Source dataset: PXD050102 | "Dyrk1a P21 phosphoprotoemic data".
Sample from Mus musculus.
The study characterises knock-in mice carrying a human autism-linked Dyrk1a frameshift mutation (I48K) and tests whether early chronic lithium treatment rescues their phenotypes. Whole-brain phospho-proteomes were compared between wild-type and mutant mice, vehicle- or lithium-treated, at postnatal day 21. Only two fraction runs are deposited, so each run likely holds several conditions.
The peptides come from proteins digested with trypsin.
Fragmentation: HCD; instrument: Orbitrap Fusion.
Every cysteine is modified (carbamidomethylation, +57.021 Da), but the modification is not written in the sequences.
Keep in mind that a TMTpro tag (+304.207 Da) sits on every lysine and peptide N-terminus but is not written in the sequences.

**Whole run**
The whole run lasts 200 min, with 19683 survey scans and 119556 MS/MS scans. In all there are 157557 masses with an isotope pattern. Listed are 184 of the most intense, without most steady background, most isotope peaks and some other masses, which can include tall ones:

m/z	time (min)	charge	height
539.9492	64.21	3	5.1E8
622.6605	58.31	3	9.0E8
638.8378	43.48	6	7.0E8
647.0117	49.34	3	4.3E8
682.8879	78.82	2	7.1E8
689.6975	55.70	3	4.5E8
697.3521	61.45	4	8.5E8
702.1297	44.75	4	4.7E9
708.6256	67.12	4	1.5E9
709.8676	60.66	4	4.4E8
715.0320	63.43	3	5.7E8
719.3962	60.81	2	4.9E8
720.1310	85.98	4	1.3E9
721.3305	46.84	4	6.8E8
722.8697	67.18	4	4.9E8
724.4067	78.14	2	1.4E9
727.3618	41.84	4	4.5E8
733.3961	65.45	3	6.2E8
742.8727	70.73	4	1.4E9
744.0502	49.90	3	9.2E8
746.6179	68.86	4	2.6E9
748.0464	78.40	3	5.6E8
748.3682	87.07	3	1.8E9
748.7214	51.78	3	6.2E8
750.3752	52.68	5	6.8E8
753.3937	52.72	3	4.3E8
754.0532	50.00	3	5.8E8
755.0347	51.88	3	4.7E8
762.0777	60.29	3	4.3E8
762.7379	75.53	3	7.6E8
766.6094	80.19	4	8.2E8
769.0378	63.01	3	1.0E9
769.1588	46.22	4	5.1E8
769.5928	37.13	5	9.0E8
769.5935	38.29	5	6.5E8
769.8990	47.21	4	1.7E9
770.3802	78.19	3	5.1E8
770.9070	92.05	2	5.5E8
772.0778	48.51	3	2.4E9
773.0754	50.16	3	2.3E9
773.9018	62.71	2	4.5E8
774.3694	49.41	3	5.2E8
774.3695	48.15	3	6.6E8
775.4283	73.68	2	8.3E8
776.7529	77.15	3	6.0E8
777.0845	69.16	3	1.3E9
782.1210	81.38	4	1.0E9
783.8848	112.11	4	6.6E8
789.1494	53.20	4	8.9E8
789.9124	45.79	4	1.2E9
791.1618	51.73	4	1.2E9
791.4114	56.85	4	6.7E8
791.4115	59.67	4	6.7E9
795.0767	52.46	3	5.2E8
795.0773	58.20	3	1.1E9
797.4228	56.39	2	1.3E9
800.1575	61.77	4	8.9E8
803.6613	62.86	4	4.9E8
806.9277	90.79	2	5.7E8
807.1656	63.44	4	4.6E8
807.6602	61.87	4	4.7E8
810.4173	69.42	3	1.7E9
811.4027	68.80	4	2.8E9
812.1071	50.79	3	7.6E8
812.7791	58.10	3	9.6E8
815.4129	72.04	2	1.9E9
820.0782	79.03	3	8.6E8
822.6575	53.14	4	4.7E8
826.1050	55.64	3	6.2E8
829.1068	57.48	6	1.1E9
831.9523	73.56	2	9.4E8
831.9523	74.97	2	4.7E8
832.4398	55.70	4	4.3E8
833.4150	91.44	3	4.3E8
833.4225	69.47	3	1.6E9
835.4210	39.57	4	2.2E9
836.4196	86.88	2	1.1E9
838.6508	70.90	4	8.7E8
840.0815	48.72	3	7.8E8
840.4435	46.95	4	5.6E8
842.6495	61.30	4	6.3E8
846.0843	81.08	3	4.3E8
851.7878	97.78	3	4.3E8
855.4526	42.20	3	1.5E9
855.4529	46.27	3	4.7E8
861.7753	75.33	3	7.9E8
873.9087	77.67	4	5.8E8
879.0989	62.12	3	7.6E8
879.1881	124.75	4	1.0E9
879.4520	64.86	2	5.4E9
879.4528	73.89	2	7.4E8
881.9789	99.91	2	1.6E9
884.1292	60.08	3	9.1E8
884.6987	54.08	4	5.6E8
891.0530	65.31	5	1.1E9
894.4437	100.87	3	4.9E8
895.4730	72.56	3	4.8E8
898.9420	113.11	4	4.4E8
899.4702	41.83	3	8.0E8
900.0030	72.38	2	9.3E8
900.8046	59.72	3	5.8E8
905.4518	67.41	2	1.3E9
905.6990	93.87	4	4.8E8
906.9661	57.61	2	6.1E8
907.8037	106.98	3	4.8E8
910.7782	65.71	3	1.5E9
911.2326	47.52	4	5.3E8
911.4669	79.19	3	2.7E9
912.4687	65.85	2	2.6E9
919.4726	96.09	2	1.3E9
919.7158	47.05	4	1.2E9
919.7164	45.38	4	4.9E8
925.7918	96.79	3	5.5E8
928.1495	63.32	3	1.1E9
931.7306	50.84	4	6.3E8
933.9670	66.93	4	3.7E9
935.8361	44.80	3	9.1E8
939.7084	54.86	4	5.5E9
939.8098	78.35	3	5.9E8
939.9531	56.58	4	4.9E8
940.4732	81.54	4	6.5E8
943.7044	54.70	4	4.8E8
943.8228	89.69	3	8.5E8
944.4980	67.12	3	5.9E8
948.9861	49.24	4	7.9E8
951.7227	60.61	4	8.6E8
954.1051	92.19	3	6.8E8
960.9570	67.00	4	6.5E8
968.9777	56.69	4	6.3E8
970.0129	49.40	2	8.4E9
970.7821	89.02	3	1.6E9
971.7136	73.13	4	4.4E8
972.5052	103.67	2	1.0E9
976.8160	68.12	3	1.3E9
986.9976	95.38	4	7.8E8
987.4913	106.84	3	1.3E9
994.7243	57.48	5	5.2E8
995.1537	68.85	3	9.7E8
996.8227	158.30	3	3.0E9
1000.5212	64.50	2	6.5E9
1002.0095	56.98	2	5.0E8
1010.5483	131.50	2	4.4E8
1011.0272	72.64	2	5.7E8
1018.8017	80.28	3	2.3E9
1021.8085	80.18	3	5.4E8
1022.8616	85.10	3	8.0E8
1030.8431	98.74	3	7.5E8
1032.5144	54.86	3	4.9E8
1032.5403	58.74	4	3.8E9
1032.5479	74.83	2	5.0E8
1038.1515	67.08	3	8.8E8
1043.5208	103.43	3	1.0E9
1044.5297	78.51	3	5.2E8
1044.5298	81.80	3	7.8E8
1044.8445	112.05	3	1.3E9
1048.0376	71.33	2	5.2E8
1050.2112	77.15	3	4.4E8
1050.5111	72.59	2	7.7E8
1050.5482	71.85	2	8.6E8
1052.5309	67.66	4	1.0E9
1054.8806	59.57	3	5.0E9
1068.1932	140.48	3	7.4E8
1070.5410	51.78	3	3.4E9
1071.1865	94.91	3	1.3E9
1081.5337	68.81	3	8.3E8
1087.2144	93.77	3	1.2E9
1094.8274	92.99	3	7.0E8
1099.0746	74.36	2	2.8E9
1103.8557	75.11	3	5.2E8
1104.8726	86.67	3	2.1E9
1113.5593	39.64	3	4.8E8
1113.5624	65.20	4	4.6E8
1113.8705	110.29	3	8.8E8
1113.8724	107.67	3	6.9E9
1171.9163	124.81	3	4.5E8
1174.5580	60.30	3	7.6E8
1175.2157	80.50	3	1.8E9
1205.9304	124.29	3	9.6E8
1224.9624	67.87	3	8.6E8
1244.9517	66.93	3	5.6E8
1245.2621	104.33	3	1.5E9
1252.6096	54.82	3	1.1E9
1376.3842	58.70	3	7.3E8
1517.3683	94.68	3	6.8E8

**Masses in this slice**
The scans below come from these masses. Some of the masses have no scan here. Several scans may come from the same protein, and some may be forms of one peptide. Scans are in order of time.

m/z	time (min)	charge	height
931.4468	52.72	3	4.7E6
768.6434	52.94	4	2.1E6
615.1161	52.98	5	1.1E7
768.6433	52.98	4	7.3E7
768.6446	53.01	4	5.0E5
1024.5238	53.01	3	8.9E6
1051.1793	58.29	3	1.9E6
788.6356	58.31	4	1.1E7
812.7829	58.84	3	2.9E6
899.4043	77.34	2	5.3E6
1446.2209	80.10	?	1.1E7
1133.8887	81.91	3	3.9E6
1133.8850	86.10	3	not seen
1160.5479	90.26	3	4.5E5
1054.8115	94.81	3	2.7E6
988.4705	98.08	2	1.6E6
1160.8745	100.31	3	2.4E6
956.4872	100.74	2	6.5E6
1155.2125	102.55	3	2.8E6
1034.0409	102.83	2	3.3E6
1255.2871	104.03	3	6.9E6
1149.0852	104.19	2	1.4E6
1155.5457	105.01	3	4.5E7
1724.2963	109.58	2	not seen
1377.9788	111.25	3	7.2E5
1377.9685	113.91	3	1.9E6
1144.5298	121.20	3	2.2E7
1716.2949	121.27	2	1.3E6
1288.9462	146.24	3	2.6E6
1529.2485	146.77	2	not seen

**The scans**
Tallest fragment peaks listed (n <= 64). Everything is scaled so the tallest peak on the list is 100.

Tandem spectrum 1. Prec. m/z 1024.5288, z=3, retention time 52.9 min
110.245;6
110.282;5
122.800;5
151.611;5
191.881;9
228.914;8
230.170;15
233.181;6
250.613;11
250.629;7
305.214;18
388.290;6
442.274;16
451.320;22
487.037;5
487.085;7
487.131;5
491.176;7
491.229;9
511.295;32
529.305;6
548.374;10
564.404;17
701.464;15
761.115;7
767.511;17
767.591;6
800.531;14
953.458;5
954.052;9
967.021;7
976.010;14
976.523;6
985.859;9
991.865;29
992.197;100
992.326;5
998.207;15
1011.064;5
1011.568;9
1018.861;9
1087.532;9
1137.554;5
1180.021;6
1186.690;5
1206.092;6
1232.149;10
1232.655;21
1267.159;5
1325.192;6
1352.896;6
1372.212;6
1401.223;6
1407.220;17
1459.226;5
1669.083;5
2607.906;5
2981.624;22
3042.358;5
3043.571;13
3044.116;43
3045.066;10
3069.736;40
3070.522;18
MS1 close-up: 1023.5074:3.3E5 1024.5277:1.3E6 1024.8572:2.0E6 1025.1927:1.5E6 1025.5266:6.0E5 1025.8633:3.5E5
Peaks accounted for: 305.214 -> intact tag | 442.274 -> b1 | 451.320 -> y1 | 511.295 -> b2-H3PO4 | 564.404 -> y2 | 701.464 -> y3 | 800.531 -> y4 | 953.458 -> b6-H3PO4 | 991.865 -> prec-H3PO4 3+ | 1011.064 -> y13 2+ | 1011.568 -> y13 2+ isotope | 1087.532 -> b15-H3PO4 2+ | 1232.149 -> y17 2+ | 1232.655 -> y17 2+ isotope
Possible peptides:
* HS[Phospho]PTEDDESAKAEADVHLK	0.65
* HSPT[Phospho]EDDESAKAEADVHLK	0.25

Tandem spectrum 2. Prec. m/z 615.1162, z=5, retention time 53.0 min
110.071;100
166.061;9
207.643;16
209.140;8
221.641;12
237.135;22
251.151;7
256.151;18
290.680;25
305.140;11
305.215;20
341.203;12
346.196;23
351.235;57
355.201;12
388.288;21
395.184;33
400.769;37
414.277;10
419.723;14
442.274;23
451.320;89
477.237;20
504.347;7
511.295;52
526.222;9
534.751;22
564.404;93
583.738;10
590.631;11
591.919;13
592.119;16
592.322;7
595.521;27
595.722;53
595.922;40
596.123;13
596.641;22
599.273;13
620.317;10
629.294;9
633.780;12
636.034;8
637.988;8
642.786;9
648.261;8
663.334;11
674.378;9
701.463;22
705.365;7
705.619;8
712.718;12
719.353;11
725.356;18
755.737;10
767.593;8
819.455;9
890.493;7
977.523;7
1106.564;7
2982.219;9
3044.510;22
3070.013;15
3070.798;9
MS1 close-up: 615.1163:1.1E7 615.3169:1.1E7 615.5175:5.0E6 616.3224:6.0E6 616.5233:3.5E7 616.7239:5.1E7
Peaks accounted for: 110.071 -> Imm-H | 209.140 -> int VH-CO | 221.641 -> b1 2+ | 237.135 -> int VH | 251.151 -> int HL | 256.151 -> b2-H3PO4 2+ | 305.140 -> b2 2+ | 305.215 -> intact tag | 351.235 -> y3 2+ | 355.201 -> b4-H3PO4 2+ | 395.184 -> b4-H2O 2+ | 400.769 -> y4 2+ | 414.277 -> a1 | 419.723 -> b5-H3PO4 2+ | 442.274 -> b1 | 451.320 -> y1 | 477.237 -> b6-H3PO4 2+ | 504.347 -> int AK | 511.295 -> b2-H3PO4 | 526.222 -> b6 2+ | 534.751 -> b7-H3PO4 2+ | 564.404 -> y2 | 583.738 -> b7 2+ | 595.521 -> prec-H3PO4 5+ | 595.722 -> prec-H3PO4 5+ isotope | 595.922 -> prec-H3PO4 5+ 2nd isotope | 596.123 -> prec-H3PO4 5+ 3rd isotope | 599.273 -> b8-H3PO4 2+ | 629.294 -> b11 3+ | 636.034 -> y12 3+ | 642.786 -> b9-H3PO4 2+ | 648.261 -> b8 2+ | 674.378 -> y13 3+ | 701.463 -> y3 | 712.718 -> y14 3+ | 755.737 -> y15 3+
Possible peptides:
* HS[Phospho]PTEDDESAKAEADVHLK	0.99

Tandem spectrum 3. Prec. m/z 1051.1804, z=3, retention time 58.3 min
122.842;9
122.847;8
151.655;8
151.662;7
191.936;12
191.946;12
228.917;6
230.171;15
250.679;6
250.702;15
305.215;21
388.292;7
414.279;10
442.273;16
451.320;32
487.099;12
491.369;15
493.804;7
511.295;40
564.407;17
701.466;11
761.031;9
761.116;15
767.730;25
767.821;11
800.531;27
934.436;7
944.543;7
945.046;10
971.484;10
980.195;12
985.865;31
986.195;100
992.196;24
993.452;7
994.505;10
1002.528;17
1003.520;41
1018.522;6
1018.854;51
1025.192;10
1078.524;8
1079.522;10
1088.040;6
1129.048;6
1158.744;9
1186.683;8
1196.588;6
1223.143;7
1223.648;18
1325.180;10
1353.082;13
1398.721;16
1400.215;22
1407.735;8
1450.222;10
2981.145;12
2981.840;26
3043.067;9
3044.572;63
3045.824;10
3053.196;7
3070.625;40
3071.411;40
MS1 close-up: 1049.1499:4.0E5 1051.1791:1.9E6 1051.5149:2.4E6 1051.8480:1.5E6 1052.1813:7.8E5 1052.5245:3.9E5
Compared with scan 2, the neutral mass is about 79.97 Da heavier. Shared peaks include that scan's b1, y1, y2 and y3.
Peaks accounted for: 305.215 -> intact tag | 414.279 -> a1 | 442.273 -> b1 | 451.320 -> y1 | 493.804 -> y6 2+ | 511.295 -> b2-H3PO4 | 564.407 -> y2 | 701.466 -> y3 | 800.531 -> y4 | 934.436 -> b11-H3PO4 2+ | 944.543 -> y12-H3PO4 2+ | 945.046 -> y12-H3PO4 2+ isotope | 1018.522 -> prec-H3PO4 3+ | 1186.683 -> y8 | 1223.143 -> y17-H3PO4 2+ | 1223.648 -> y17-H3PO4 2+ isotope
Possible peptides:
* HS[Phospho]PTEDDES[Phospho]AKAEADVHLK	0.85
* HS[Phospho]PT[Phospho]EDDESAKAEADVHLK	0.10

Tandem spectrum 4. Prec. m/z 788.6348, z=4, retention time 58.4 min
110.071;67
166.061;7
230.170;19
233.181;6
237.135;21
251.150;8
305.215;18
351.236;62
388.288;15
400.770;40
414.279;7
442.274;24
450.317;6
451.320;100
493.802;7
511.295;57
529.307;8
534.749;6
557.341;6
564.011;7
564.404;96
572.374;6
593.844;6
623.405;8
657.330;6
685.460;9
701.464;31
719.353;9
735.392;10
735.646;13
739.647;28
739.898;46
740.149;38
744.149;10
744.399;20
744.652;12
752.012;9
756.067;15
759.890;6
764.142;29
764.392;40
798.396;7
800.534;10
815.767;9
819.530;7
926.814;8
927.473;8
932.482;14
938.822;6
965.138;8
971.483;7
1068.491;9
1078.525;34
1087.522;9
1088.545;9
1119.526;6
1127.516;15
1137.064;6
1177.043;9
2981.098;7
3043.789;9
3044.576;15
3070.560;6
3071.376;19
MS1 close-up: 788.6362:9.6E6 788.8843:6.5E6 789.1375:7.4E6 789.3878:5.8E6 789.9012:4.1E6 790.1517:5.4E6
Same neutral mass as scan 3, at another charge and at about the same time. Recurring here: that scan's b1, y1, y2, y3, y4 and y6 2+.
Peaks accounted for: 110.071 -> Imm-H | 237.135 -> int VH | 251.150 -> int HL | 305.215 -> intact tag | 351.236 -> y3 2+ | 400.770 -> y4 2+ | 414.279 -> a1 | 442.274 -> b1 | 451.320 -> y1 | 493.802 -> y6 2+ | 511.295 -> b2-H3PO4 | 534.749 -> b7-H3PO4 2+ | 564.011 -> y10 3+ | 564.404 -> y2 | 593.844 -> y8 2+ | 701.464 -> y3 | 764.142 -> prec-H3PO4 4+ | 764.392 -> prec-H3PO4 4+ isotope | 800.534 -> y4 | 1068.491 -> b7-H3PO4 | 1127.516 -> b15-H3PO4 2+ | 1177.043 -> b16-H3PO4 2+
Possible peptides:
* HS[Phospho]PTEDDES[Phospho]AKAEADVHLK	0.60
* HSPT[Phospho]EDDES[Phospho]AKAEADVHLK	0.40

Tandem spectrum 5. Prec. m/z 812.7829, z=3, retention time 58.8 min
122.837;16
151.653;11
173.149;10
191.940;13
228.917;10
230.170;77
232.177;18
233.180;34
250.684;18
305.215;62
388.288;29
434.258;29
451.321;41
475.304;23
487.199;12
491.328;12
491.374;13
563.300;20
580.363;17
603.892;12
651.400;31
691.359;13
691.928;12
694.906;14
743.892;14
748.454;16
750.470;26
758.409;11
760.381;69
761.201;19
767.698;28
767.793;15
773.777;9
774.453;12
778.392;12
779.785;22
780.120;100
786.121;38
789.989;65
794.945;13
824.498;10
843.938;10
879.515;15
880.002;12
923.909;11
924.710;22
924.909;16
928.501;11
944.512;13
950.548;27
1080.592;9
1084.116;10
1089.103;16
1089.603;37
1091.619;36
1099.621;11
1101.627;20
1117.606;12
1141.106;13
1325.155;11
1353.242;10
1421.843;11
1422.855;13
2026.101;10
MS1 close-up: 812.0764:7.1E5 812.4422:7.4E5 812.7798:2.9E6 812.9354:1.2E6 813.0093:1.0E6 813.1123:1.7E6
Peaks accounted for: 305.215 -> intact tag | 434.258 -> b1 | 451.321 -> y1 | 563.300 -> b2 | 580.363 -> y2 | 651.400 -> y3 | 691.359 -> b3 | 691.928 -> y7 2+ | 694.906 -> b7-H3PO4 2+ | 743.892 -> b7 2+ | 750.470 -> y4 | 760.381 -> b4-H3PO4 | 780.120 -> prec-H3PO4 3+ | 789.989 -> y9 2+ | 794.945 -> b9-H3PO4 2+ | 824.498 -> y10-H3PO4 2+ | 843.938 -> b9 2+ | 879.515 -> y5 | 880.002 -> b11-H3PO4 2+ | 944.512 -> b12-H3PO4 2+ | 950.548 -> y6
Possible peptides:
* EEQS[Phospho]PVKAEVAEK	0.99

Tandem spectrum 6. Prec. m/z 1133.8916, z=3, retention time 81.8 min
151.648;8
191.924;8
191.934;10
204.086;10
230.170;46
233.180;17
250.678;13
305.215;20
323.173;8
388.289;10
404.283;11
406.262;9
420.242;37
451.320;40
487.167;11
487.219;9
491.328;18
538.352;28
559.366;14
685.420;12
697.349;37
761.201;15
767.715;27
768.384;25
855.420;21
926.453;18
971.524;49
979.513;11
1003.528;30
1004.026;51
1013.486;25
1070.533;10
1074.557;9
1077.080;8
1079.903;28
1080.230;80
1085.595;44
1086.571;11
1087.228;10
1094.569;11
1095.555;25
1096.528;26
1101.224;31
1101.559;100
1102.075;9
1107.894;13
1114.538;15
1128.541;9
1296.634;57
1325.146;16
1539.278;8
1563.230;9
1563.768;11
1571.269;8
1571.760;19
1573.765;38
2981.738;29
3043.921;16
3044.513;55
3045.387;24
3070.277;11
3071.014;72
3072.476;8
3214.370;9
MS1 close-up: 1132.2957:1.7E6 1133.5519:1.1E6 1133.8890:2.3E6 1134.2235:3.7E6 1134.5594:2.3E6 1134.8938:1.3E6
Peaks accounted for: 305.215 -> intact tag | 420.242 -> b1 | 451.320 -> y1 | 538.352 -> y2 | 559.366 -> y4 2+ | 685.420 -> y3 | 697.349 -> b3 | 768.384 -> b4 | 855.420 -> b5 | 926.453 -> b6 | 971.524 -> y12-CH4SO 2+ | 1003.528 -> y12 2+ | 1004.026 -> y12 2+ isotope | 1013.486 -> b7 | 1094.569 -> y14-H3PO4 2+ | 1096.528 -> b8-H2O | 1101.224 -> prec-H3PO4 3+ | 1101.559 -> prec-H3PO4 3+ isotope | 1114.538 -> b8 | 1296.634 -> b10-H3PO4
Possible peptides:
* DYNASASTIS[Phospho]PPSSM[Oxidation]EEDKFSK	0.98

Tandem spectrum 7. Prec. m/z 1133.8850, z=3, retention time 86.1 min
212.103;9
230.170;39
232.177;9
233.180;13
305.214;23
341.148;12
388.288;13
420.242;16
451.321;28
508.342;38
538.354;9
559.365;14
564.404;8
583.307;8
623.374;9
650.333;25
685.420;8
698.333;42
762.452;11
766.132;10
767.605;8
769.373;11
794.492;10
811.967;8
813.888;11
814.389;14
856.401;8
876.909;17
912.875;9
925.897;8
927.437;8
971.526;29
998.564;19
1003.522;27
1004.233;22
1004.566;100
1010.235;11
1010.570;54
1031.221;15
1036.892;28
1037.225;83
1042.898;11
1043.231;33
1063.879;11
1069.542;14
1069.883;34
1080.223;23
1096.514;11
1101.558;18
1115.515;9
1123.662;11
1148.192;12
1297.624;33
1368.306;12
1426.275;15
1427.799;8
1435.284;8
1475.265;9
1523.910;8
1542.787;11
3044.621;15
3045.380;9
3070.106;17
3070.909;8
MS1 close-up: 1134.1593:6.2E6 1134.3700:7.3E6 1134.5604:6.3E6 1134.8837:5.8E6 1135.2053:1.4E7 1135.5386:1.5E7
Same precursor as scan 6, but 4 min later. A modification may sit on another residue here, which would move the fragments between the two sites. The peaks in common include that scan's b1, y1, y2, y3, y4 2+ and y12 2+.
Peaks accounted for: 305.214 -> intact tag | 420.242 -> b1 | 451.321 -> y1 | 538.354 -> y2 | 559.365 -> y4 2+ | 583.307 -> b2 | 685.420 -> y3 | 971.526 -> y12-CH4SO 2+ | 1003.522 -> y12 2+ | 1096.514 -> b8-H3PO4
Possible peptides:
* DYNAS[Phospho]ASTISPPSSM[Oxidation]EEDKFSK	0.55
* DYNASASTIS[Phospho]PPSSM[Oxidation]EEDKFSK	0.15
* DYNASAS[Phospho]TISPPSSM[Oxidation]EEDKFSK	0.10

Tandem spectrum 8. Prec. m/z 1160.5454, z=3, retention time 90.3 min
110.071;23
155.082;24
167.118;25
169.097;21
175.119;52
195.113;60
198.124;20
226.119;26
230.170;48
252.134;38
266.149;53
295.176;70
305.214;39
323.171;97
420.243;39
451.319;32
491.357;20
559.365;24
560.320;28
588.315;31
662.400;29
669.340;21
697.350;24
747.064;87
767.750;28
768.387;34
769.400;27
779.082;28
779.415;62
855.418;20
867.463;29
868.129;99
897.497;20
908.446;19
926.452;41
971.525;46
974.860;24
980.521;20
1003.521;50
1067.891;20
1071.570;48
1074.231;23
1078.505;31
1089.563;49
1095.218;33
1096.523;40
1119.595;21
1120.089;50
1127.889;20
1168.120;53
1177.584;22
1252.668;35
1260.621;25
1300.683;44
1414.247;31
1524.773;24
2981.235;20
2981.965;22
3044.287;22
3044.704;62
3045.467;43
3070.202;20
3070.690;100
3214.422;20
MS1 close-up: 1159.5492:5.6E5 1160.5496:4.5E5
Peaks accounted for: 305.214 -> intact tag | 420.243 -> b1 | 451.319 -> y1 | 559.365 -> y4 2+ | 697.350 -> b3 | 768.387 -> b4 | 855.418 -> b5 | 908.446 -> b6-H2O | 926.452 -> b6 | 971.525 -> y12-CH4SO 2+ | 1003.521 -> y12 2+ | 1078.505 -> y13-NH3 2+ | 1096.523 -> b8-H3PO4 | 1127.889 -> prec-H3PO4 3+
Possible peptides:
* DYNASAST[Phospho]IS[Phospho]PPSSM[Oxidation]EEDKFSK	0.45
* DYNASAS[Phospho]TIS[Phospho]PPSSM[Oxidation]EEDKFSK	0.40

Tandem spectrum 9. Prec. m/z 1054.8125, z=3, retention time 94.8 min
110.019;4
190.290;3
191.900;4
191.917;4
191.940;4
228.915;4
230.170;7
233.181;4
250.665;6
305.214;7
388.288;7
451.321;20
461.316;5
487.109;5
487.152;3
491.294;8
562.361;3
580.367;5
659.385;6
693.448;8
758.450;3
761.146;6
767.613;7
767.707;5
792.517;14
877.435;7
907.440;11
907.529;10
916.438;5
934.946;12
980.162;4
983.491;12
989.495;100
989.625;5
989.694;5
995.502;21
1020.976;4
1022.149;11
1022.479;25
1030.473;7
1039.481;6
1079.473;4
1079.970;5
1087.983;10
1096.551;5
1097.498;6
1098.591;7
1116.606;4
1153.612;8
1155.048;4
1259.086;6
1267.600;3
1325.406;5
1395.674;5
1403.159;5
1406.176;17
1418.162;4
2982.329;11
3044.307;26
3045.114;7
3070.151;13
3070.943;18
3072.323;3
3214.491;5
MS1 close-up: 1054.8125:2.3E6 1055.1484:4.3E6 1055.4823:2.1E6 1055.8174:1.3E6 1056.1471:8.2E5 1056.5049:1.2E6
Peaks accounted for: 305.214 -> intact tag | 451.321 -> y1 | 461.316 -> b1 | 562.361 -> a2 | 580.367 -> y2 | 659.385 -> b3-H3PO4 | 693.448 -> y3 | 758.450 -> b4-H3PO4 | 792.517 -> y4 | 877.435 -> y12 2+ | 934.946 -> y13 2+ | 1020.976 -> y15 2+ | 1022.149 -> prec-H3PO4 3+ | 1022.479 -> prec-H3PO4 3+ isotope | 1153.612 -> y7
Possible peptides:
* RES[Phospho]VVS[Phospho]GDDRAEEDMDDVLEK	0.99

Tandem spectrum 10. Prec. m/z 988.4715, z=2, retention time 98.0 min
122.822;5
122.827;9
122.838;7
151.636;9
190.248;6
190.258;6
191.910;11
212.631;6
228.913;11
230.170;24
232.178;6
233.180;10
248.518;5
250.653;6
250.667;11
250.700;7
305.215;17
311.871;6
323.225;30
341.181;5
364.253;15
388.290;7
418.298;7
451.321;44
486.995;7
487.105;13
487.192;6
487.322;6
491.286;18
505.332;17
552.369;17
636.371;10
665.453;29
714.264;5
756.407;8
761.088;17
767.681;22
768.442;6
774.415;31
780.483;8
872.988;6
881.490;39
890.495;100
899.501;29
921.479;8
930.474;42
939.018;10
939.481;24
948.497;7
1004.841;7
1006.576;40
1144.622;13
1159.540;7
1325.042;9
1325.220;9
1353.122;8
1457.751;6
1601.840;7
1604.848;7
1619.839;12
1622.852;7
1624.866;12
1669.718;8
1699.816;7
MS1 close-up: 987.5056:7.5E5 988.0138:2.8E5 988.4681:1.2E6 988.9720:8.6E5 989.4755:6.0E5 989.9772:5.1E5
Peaks accounted for: 305.215 -> intact tag | 364.253 -> a1 | 451.321 -> y1 | 487.322 -> b2-H2O | 505.332 -> b2 | 552.369 -> y2 | 636.371 -> b3 | 665.453 -> y3 | 780.483 -> y4 | 939.481 -> prec-H3PO4 2+ | 1006.576 -> y6
Possible peptides:
* SLMS[Phospho]S[Phospho]PEDLTK	0.98

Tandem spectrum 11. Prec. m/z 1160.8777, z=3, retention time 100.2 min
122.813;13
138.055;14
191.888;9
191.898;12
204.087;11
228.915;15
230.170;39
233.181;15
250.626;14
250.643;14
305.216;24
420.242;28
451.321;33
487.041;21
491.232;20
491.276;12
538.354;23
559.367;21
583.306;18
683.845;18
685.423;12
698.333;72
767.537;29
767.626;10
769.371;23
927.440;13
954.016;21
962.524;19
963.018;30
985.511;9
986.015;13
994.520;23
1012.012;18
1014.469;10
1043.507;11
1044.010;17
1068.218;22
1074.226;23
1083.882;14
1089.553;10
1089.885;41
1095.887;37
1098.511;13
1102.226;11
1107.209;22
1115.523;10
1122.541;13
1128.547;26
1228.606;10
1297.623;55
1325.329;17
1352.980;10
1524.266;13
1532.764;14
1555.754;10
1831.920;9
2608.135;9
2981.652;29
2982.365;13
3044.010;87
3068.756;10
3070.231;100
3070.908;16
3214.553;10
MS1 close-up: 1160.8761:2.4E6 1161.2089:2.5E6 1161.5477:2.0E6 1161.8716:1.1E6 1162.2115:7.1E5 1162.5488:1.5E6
Against scan 6, this peptide measures about 80.96 Da heavier. Shared peaks include scan 6's b1, y1, y2, y3 and y4 2+.
Peaks accounted for: 305.216 -> intact tag | 420.242 -> b1 | 451.321 -> y1 | 538.354 -> y2 | 559.367 -> y4 2+ | 583.306 -> b2 | 685.423 -> y3 | 698.333 -> b3 | 769.371 -> b4 | 994.520 -> y12-H3PO4 2+ | 1043.507 -> y12 2+ | 1044.010 -> y12 2+ isotope | 1228.606 -> y16-H2O 2+ | 1297.623 -> b10-H3PO4
Possible peptides:
* DYN[Deamidated]AS[Phospho]ASTISPPS[Phospho]SM[Oxidation]EEDKFSK	0.90

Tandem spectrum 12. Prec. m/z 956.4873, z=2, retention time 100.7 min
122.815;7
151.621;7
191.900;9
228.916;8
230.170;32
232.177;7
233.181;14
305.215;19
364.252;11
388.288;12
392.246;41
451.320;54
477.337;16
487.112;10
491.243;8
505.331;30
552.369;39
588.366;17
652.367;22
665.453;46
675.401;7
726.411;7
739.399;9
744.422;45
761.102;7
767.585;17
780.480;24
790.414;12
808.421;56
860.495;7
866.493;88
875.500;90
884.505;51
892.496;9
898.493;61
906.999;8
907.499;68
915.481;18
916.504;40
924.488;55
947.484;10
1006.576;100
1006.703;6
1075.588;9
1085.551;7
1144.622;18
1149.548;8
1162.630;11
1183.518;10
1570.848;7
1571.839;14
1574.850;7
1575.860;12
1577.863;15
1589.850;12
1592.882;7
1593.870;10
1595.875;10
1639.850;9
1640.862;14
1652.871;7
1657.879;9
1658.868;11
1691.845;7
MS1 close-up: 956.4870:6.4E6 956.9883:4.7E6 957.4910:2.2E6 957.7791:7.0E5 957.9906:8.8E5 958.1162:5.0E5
Against scan 10, this peptide measures about 63.97 Da lighter. Shared peaks include that scan's b2, y1, y2, y3, y4 and y6.
Peaks accounted for: 305.215 -> intact tag | 364.252 -> a1 | 392.246 -> b1 | 451.320 -> y1 | 477.337 -> a2 | 505.331 -> b2 | 552.369 -> y2 | 588.366 -> b3-CH4SO | 652.367 -> b3 | 665.453 -> y3 | 675.401 -> b4-CH4SO | 739.399 -> b4 | 780.480 -> y4 | 808.421 -> b5-H3PO4 | 892.496 -> y5-NH3 | 907.499 -> prec-H3PO4 2+ | 924.488 -> prec-CH4SO 2+ | 947.484 -> prec-H2O 2+ | 1006.576 -> y6 | 1075.588 -> y7-H3PO4 | 1149.548 -> b8-H3PO4 | 1162.630 -> y8-H3PO4 | 1183.518 -> b8-CH4SO
Possible peptides:
* SLM[Oxidation]SS[Phospho]PEDLTK	0.98

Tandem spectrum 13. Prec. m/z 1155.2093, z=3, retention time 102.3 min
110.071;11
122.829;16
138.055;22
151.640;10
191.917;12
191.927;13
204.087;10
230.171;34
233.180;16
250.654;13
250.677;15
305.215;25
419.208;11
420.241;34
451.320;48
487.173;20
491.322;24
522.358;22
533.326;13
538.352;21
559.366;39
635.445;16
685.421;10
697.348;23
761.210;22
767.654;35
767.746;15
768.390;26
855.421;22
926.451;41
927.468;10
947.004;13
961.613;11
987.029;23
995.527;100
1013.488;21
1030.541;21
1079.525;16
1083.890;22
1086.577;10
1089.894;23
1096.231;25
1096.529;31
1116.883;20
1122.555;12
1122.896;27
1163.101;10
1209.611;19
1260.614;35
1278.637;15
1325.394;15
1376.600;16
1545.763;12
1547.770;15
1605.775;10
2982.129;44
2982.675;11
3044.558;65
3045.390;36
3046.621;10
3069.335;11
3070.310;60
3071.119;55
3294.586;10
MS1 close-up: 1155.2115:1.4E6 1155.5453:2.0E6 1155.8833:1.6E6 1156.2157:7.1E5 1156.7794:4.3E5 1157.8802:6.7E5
Relative to scan 6, the neutral mass is about 63.95 Da heavier. Recurring here: scan 6's b4, b5, b6, b7, y1, y2, y3 and y4 2+.
Peaks accounted for: 305.215 -> intact tag | 420.241 -> b1 | 451.320 -> y1 | 538.352 -> y2 | 559.366 -> y4 2+ | 685.421 -> y3 | 697.348 -> b3 | 768.390 -> b4 | 855.421 -> b5 | 926.451 -> b6 | 947.004 -> y11 2+ | 995.527 -> y12 2+ | 1013.488 -> b7 | 1086.577 -> y14-H3PO4 2+ | 1096.529 -> b8-H3PO4 | 1122.555 -> prec-H3PO4 3+ | 1122.896 -> prec-H3PO4 3+ isotope | 1209.611 -> b9-H3PO4 | 1376.600 -> b10-H3PO4
Possible peptides:
* DYNASAST[Phospho]IS[Phospho]PPSSMEEDKFSK	0.95

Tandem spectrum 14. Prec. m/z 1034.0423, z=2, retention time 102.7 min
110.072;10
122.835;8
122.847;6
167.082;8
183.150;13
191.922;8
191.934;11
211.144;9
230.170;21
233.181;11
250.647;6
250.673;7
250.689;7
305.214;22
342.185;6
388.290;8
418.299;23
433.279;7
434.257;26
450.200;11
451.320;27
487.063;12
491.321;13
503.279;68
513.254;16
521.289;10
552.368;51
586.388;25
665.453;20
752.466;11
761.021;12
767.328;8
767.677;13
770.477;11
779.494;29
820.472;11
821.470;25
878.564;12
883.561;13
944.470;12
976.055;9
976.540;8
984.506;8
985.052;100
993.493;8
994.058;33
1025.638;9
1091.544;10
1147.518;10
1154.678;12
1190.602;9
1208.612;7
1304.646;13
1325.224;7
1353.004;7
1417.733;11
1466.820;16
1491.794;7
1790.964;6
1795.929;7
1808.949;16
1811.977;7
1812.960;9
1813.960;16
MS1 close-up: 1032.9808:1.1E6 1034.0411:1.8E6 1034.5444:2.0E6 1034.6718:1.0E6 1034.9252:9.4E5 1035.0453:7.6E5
Peaks accounted for: 305.214 -> intact tag | 434.257 -> b1 | 451.320 -> y1 | 503.279 -> b2-H3PO4 | 552.368 -> y2 | 665.453 -> y3 | 767.328 -> b4-H2O | 779.494 -> y4 | 878.564 -> y5 | 944.470 -> b6-H3PO4 | 985.052 -> prec-H3PO4 2+ | 1025.638 -> y6 | 1091.544 -> b7-H3PO4 | 1154.678 -> y7 | 1190.602 -> b8-H3PO4 | 1304.646 -> b9-H3PO4 | 1417.733 -> b10-H3PO4 | 1466.820 -> y10
Possible peptides:
* ES[Phospho]PSQEFVNITK	0.95

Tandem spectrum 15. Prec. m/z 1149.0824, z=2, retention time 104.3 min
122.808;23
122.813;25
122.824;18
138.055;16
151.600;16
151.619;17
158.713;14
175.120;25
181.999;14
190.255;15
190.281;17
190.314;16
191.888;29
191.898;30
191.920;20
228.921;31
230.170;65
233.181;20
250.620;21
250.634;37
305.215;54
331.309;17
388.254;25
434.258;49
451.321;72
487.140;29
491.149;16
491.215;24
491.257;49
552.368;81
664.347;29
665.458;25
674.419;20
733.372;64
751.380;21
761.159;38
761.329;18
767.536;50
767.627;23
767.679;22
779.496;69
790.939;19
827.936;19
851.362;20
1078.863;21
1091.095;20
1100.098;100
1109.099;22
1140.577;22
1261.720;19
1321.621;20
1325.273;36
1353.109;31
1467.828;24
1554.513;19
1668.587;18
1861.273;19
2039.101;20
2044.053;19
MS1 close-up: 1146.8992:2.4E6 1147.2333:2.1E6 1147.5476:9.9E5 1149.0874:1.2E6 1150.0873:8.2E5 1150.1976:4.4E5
Compared with scan 14, the neutral mass is about 230.08 Da heavier. Recurring here: that scan's b1, y1, y2, y3 and y4.
Peaks accounted for: 305.215 -> intact tag | 434.258 -> b1 | 451.321 -> y1 | 552.368 -> y2 | 664.347 -> b3 | 665.458 -> y3 | 733.372 -> b4-H2O | 751.380 -> b4 | 779.496 -> y4 | 1100.098 -> prec-H3PO4 2+ | 1140.577 -> prec-NH3 2+ | 1321.621 -> b9-H3PO4
Possible peptides:
* ETESPS[Phospho]QEFVNITK	0.80
* ETES[Phospho]PSQEFVNITK	0.20

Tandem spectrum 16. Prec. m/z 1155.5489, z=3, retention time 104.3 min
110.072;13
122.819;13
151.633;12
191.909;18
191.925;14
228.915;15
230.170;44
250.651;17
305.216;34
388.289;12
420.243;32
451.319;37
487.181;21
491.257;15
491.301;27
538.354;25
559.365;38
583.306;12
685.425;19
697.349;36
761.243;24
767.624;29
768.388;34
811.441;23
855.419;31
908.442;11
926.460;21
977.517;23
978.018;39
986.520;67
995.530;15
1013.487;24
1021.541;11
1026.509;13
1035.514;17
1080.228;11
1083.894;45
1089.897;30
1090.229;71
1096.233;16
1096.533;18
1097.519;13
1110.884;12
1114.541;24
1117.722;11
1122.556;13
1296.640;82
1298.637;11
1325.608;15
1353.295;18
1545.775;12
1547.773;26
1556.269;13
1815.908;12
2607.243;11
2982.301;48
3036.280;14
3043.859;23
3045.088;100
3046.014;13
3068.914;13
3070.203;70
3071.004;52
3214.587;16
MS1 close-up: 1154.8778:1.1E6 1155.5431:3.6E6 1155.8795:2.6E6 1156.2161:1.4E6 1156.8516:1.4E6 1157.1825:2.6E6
Peaks accounted for: 305.216 -> intact tag | 420.243 -> b1 | 451.319 -> y1 | 538.354 -> y2 | 559.365 -> y4 2+ | 583.306 -> b2 | 685.425 -> y3 | 697.349 -> b3 | 768.388 -> b4 | 811.441 -> y8 2+ | 855.419 -> b5 | 908.442 -> b6-H2O | 926.460 -> b6 | 986.520 -> y12-H3PO4 2+ | 1013.487 -> b7 | 1026.509 -> y12-H2O 2+ | 1035.514 -> y12 2+ | 1096.533 -> b8-H2O | 1097.519 -> b8-NH3 | 1114.541 -> b8 | 1117.722 -> y4 | 1122.556 -> prec-H3PO4 3+ | 1296.640 -> b10-H3PO4
Possible peptides:
* DYNASASTIS[Phospho]PPSS[Phospho]MEEDKFSK at M+1	0.50
* DYNASASTIS[Phospho]PPS[Phospho]SMEEDKFSK at M+1	0.45

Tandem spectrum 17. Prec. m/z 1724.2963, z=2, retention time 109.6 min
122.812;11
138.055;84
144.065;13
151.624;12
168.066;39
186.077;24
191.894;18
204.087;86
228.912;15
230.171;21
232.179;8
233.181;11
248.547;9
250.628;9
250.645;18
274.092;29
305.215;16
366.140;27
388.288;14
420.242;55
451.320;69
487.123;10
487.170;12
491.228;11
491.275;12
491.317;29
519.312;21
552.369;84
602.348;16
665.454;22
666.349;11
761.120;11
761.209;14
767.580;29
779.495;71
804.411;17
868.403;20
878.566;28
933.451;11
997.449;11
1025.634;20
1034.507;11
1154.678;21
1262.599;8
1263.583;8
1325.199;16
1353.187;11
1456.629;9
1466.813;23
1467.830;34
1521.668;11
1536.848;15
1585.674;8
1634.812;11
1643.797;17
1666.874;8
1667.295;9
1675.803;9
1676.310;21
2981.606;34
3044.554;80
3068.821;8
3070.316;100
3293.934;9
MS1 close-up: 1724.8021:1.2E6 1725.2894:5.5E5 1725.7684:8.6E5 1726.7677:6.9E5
Against scan 14, the neutral mass is about 1380.51 Da heavier. The peaks in common include scan 14's y1, y2, y3, y4, y5, y6, y7 and y10.
Peaks accounted for: 305.215 -> intact tag | 420.242 -> b1 | 451.320 -> y1 | 491.317 -> a2 | 519.312 -> b2 | 552.369 -> y2 | 602.348 -> b3-CH4SO | 665.454 -> y3 | 666.349 -> b3 | 779.495 -> y4 | 804.411 -> b5-CH4SO | 868.403 -> b5 | 878.566 -> y5 | 933.451 -> b6-CH4SO | 997.449 -> b6 | 1025.634 -> y6 | 1154.678 -> y7 | 1456.629 -> y22-NH3 2+ | 1466.813 -> y10
Possible peptides:
* DVM[Oxidation]SDETNNEETES[Phospho]PSQEFVNITK	0.55
* DVM[Oxidation]SDET[Phospho]NNEETESPSQEFVNITK	0.35
* DVM[Oxidation]SDETNNEET[Phospho]ESPSQEFVNITK	0.10

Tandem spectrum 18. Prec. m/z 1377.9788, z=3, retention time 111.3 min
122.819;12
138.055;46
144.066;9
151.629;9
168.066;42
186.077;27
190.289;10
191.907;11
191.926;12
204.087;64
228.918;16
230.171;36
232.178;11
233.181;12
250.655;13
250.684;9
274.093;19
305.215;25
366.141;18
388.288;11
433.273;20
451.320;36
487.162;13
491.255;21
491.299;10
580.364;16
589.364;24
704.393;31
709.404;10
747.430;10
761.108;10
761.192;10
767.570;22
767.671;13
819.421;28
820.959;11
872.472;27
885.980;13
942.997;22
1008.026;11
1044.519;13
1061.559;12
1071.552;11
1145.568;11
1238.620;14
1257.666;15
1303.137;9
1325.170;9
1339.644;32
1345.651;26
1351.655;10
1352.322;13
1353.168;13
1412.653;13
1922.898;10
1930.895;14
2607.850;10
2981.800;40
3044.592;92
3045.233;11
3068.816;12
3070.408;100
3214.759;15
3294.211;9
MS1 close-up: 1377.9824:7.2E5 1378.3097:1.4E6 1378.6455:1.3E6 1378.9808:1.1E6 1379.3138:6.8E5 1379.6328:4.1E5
Peaks accounted for: 305.215 -> intact tag | 433.273 -> b1 | 451.320 -> y1 | 580.364 -> y2 | 589.364 -> b3 | 704.393 -> b4 | 709.404 -> y3 | 747.430 -> b8 2+ | 819.421 -> b5 | 820.959 -> b9 2+ | 872.472 -> y4 | 942.997 -> b11 2+ | 1044.519 -> y6 | 1061.559 -> b7 | 1071.552 -> b14 2+ | 1145.568 -> y7 | 3070.408 -> b22-H2O
Possible peptides:
* QGVDDIEKFEDEGAGFEES[Phospho]SETGDYEEK	0.50
* QGVDDIEKFEDEGAGFEESS[Phospho]ETGDYEEK	0.45

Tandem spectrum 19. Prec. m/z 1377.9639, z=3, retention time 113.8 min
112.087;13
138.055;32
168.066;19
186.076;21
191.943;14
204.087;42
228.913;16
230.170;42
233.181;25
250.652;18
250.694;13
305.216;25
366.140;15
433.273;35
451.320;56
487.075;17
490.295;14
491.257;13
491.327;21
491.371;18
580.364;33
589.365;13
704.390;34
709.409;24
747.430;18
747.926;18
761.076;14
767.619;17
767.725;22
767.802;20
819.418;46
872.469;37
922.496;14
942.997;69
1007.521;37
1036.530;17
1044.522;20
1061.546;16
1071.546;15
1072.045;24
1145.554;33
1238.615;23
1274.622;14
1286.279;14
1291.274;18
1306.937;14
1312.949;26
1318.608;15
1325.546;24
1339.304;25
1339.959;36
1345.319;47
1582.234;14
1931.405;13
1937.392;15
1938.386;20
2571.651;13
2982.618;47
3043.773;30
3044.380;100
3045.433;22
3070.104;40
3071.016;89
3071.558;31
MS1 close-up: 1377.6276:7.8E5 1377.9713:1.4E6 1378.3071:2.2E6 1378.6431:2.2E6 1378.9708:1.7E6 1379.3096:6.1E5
Peaks accounted for: 305.216 -> intact tag | 433.273 -> b1 | 451.320 -> y1 | 490.295 -> b2 | 580.364 -> y2 | 589.365 -> b3 | 704.390 -> b4 | 709.409 -> y3 | 747.430 -> b8 2+ | 747.926 -> b8 2+ isotope | 819.418 -> b5 | 872.469 -> y4 | 942.997 -> b11 2+ | 1007.521 -> b12 2+ | 1044.522 -> y6 | 1061.546 -> b7 | 1071.546 -> b14 2+ | 1072.045 -> b14 2+ isotope | 1345.319 -> prec-H3PO4 3+
Possible peptides:
* QGVDDIEKFEDEGAGFEESS[Phospho]ETGDYEEK	0.60
* QGVDDIEKFEDEGAGFEES[Phospho]SETGDYEEK	0.40

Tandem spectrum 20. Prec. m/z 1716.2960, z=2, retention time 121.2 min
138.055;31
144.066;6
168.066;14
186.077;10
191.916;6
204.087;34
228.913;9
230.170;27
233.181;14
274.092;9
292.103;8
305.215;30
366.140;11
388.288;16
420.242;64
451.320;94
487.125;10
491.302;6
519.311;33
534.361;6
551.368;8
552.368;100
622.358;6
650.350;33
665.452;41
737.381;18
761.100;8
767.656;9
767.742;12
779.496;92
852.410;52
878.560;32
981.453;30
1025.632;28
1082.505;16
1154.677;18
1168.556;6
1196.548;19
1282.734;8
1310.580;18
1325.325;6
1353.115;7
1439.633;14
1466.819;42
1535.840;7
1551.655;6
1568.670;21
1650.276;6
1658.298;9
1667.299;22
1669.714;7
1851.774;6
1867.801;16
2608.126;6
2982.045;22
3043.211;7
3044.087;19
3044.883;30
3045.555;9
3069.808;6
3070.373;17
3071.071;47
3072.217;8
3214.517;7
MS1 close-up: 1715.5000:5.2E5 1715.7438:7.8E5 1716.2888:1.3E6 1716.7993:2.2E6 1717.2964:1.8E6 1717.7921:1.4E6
Relative to scan 14, this peptide measures about 1364.51 Da heavier. Recurring here: that scan's y1, y2, y3, y4, y5, y6, y7 and y10.
Peaks accounted for: 305.215 -> intact tag | 420.242 -> b1 | 451.320 -> y1 | 519.311 -> b2 | 534.361 -> y2-H2O | 552.368 -> y2 | 622.358 -> a3 | 650.350 -> b3 | 665.452 -> y3 | 737.381 -> b4 | 779.496 -> y4 | 852.410 -> b5 | 878.560 -> y5 | 981.453 -> b6 | 1025.632 -> y6 | 1082.505 -> b7 | 1154.677 -> y7 | 1168.556 -> a8 | 1196.548 -> b8 | 1282.734 -> y8 | 1310.580 -> b9 | 1439.633 -> b10 | 1466.819 -> y10 | 1535.840 -> y11-H3PO4 | 1551.655 -> b11-NH3 | 1568.670 -> b11 | 1667.299 -> prec-H3PO4 2+ | 1669.714 -> b12
Possible peptides:
* DVMSDETNNEETES[Phospho]PSQEFVNITK	0.99

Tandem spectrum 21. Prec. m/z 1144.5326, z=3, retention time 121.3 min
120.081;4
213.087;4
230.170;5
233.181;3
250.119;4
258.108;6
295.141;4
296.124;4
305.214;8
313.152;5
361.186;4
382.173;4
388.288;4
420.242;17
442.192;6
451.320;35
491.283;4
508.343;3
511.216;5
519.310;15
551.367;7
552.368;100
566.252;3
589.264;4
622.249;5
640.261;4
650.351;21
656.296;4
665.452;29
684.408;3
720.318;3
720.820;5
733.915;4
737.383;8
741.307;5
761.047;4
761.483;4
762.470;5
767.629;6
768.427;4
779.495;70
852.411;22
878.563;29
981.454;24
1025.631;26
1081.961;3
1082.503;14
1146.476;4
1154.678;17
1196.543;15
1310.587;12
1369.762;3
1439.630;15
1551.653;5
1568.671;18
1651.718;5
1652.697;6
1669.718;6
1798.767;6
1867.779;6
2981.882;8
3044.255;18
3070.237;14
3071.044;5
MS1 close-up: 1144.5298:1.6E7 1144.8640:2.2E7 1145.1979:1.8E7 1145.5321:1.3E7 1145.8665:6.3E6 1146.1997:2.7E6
Same neutral mass as scan 20, at another charge and at about the same time. The peaks in common include scan 20's b12, y1, y2, y3, y4, y5, y6 and y7.
Peaks accounted for: 120.081 -> Imm-F | 258.108 -> int QE | 295.141 -> int PSQ-H2O | 305.214 -> intact tag | 313.152 -> int PSQ | 361.186 -> int FVN | 420.242 -> b1 | 442.192 -> int PSQE | 451.320 -> y1 | 519.310 -> b2 | 552.368 -> y2 | 589.264 -> int PSQEF | 650.351 -> b3 | 665.452 -> y3 | 733.915 -> y10 2+ | 737.383 -> b4 | 761.483 -> y4-H2O | 762.470 -> y4-NH3 | 768.427 -> y11-H3PO4 2+ | 779.495 -> y4 | 852.411 -> b5 | 878.563 -> y5 | 981.454 -> b6 | 1025.631 -> y6 | 1082.503 -> b7 | 1154.678 -> y7 | 1196.543 -> b8 | 1310.587 -> b9 | 1369.762 -> y9 | 1439.630 -> b10 | 1551.653 -> b11-NH3 | 1568.671 -> b11 | 1651.718 -> b12-H2O | 1652.697 -> b12-NH3 | 1669.718 -> b12 | 1798.767 -> b13 | 1867.779 -> b14-H3PO4
Possible peptides:
* DVMSDETNNEETES[Phospho]PSQEFVNITK	0.99

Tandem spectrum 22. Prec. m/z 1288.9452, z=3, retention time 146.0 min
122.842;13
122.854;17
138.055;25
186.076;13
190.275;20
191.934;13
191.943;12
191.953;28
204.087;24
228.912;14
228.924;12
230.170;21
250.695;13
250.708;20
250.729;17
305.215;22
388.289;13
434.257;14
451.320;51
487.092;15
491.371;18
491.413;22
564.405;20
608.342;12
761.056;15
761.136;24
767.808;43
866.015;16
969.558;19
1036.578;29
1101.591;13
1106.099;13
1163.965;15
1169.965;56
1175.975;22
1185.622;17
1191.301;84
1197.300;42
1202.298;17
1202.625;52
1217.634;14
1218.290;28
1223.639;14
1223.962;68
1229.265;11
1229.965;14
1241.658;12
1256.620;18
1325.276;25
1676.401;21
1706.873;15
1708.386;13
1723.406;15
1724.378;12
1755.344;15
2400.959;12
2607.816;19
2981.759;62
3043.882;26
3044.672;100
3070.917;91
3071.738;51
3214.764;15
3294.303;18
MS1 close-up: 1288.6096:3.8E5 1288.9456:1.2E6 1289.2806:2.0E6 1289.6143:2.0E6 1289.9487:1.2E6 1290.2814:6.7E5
Peaks accounted for: 305.215 -> intact tag | 434.257 -> b1 | 451.320 -> y1 | 564.405 -> y2 | 866.015 -> y9 2+ | 969.558 -> y5 | 1036.578 -> y12 2+ | 1101.591 -> b7-H3PO4
Possible peptides:
* ELEAERS[Phospho]LM[Oxidation]S[Phospho]S[Phospho]PEDLTKDFEELK	0.55

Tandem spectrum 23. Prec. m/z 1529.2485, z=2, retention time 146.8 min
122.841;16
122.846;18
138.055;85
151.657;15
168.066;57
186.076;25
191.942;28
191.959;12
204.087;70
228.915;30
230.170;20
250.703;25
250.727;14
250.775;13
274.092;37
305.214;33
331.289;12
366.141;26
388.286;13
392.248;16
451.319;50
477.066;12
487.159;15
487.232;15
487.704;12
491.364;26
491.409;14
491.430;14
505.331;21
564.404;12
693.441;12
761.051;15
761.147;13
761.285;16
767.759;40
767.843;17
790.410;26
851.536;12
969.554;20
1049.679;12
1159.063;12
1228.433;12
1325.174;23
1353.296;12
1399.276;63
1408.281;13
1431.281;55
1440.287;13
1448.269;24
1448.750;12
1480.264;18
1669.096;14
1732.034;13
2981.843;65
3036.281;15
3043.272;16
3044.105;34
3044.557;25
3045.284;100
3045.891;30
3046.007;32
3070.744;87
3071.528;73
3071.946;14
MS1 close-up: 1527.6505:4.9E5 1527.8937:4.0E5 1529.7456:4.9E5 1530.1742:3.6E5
Against scan 12, this peptide measures about 1145.52 Da heavier. Shared peaks include that scan's b1, b2 and y1.
Peaks accounted for: 305.214 -> intact tag | 392.248 -> b1 | 451.319 -> y1 | 505.331 -> b2 | 564.404 -> y2 | 693.441 -> y3 | 969.554 -> y5 | 1480.264 -> prec-H3PO4 2+
Possible peptides:
* SLM[Oxidation]S[Phospho]S[Phospho]PEDLTKDFEELK	0.60

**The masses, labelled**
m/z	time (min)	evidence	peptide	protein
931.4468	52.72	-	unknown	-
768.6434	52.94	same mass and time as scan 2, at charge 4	HS[Phospho]PTEDDESAKAEADVHLK	Map1b
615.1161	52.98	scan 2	HS[Phospho]PTEDDESAKAEADVHLK	Map1b
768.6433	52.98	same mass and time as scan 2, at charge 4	HS[Phospho]PTEDDESAKAEADVHLK	Map1b
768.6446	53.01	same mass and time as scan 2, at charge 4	HS[Phospho]PTEDDESAKAEADVHLK	Map1b
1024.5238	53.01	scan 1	HS[Phospho]PTEDDESAKAEADVHLK (site uncertain)	Map1b
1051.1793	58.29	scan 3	HS[Phospho]PTEDDES[Phospho]AKAEADVHLK (site uncertain)	Map1b
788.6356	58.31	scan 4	HS[Phospho]PTEDDES[Phospho]AKAEADVHLK (site uncertain)	Map1b
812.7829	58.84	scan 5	EEQS[Phospho]PVKAEVAEK	Map1b
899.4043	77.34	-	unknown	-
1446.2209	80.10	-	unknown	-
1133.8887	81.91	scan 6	DYNASASTIS[Phospho]PPSSM[Oxidation]EEDKFSK	Map1b
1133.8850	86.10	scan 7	DYNAS[Phospho]ASTISPPSSM[Oxidation]EEDKFSK (site uncertain)	Map1b
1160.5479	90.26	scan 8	DYNASAST[Phospho]IS[Phospho]PPSSM[Oxidation]EEDKFSK (site uncertain)	Map1b
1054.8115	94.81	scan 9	RES[Phospho]VVS[Phospho]GDDRAEEDMDDVLEK	Map1b
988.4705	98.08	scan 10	SLMS[Phospho]S[Phospho]PEDLTK	Map1b
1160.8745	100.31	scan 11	DYN[Deamidated]AS[Phospho]ASTISPPS[Phospho]SM[Oxidation]EEDKFSK	Map1b
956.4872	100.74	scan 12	SLM[Oxidation]SS[Phospho]PEDLTK	Map1b
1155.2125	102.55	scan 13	DYNASAST[Phospho]IS[Phospho]PPSSMEEDKFSK	Map1b
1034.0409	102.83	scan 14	ES[Phospho]PSQEFVNITK	Map1b
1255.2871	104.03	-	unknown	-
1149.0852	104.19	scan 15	ETESPS[Phospho]QEFVNITK (site uncertain)	Map1b
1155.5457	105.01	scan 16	DYNASASTIS[Phospho]PPSS[Phospho]MEEDKFSK at M+1 (site uncertain)	Map1b
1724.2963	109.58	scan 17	DVM[Oxidation]SDETNNEETES[Phospho]PSQEFVNITK (site uncertain)	Map1b
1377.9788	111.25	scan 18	QGVDDIEKFEDEGAGFEES[Phospho]SETGDYEEK (site uncertain)	Map1b
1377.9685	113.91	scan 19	QGVDDIEKFEDEGAGFEESS[Phospho]ETGDYEEK (site uncertain)	Map1b
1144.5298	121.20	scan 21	DVMSDETNNEETES[Phospho]PSQEFVNITK	Map1b
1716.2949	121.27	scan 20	DVMSDETNNEETES[Phospho]PSQEFVNITK	Map1b
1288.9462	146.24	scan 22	ELEAERS[Phospho]LM[Oxidation]S[Phospho]S[Phospho]PEDLTKDFEELK (uncertain)	Map1b, if the peptide is right
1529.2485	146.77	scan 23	SLM[Oxidation]S[Phospho]S[Phospho]PEDLTKDFEELK (uncertain)	Map1b, if the peptide is right

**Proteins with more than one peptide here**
- Scans 1, 2, 3, 4, 5, 6, 7, 8, 9, 10, 11, 12, 13, 14, 15, 16, 17, 18, 19, 20 and 21: 9 peptides of Microtubule-associated protein 1B (Map1b, P14873). These scans cover residues 611-623, 825-835, 915-942, 966-984, 987-1007, 1138-1161 and 1195-1216 of its 2464 residues. Scans 22 and 23 may belong here too.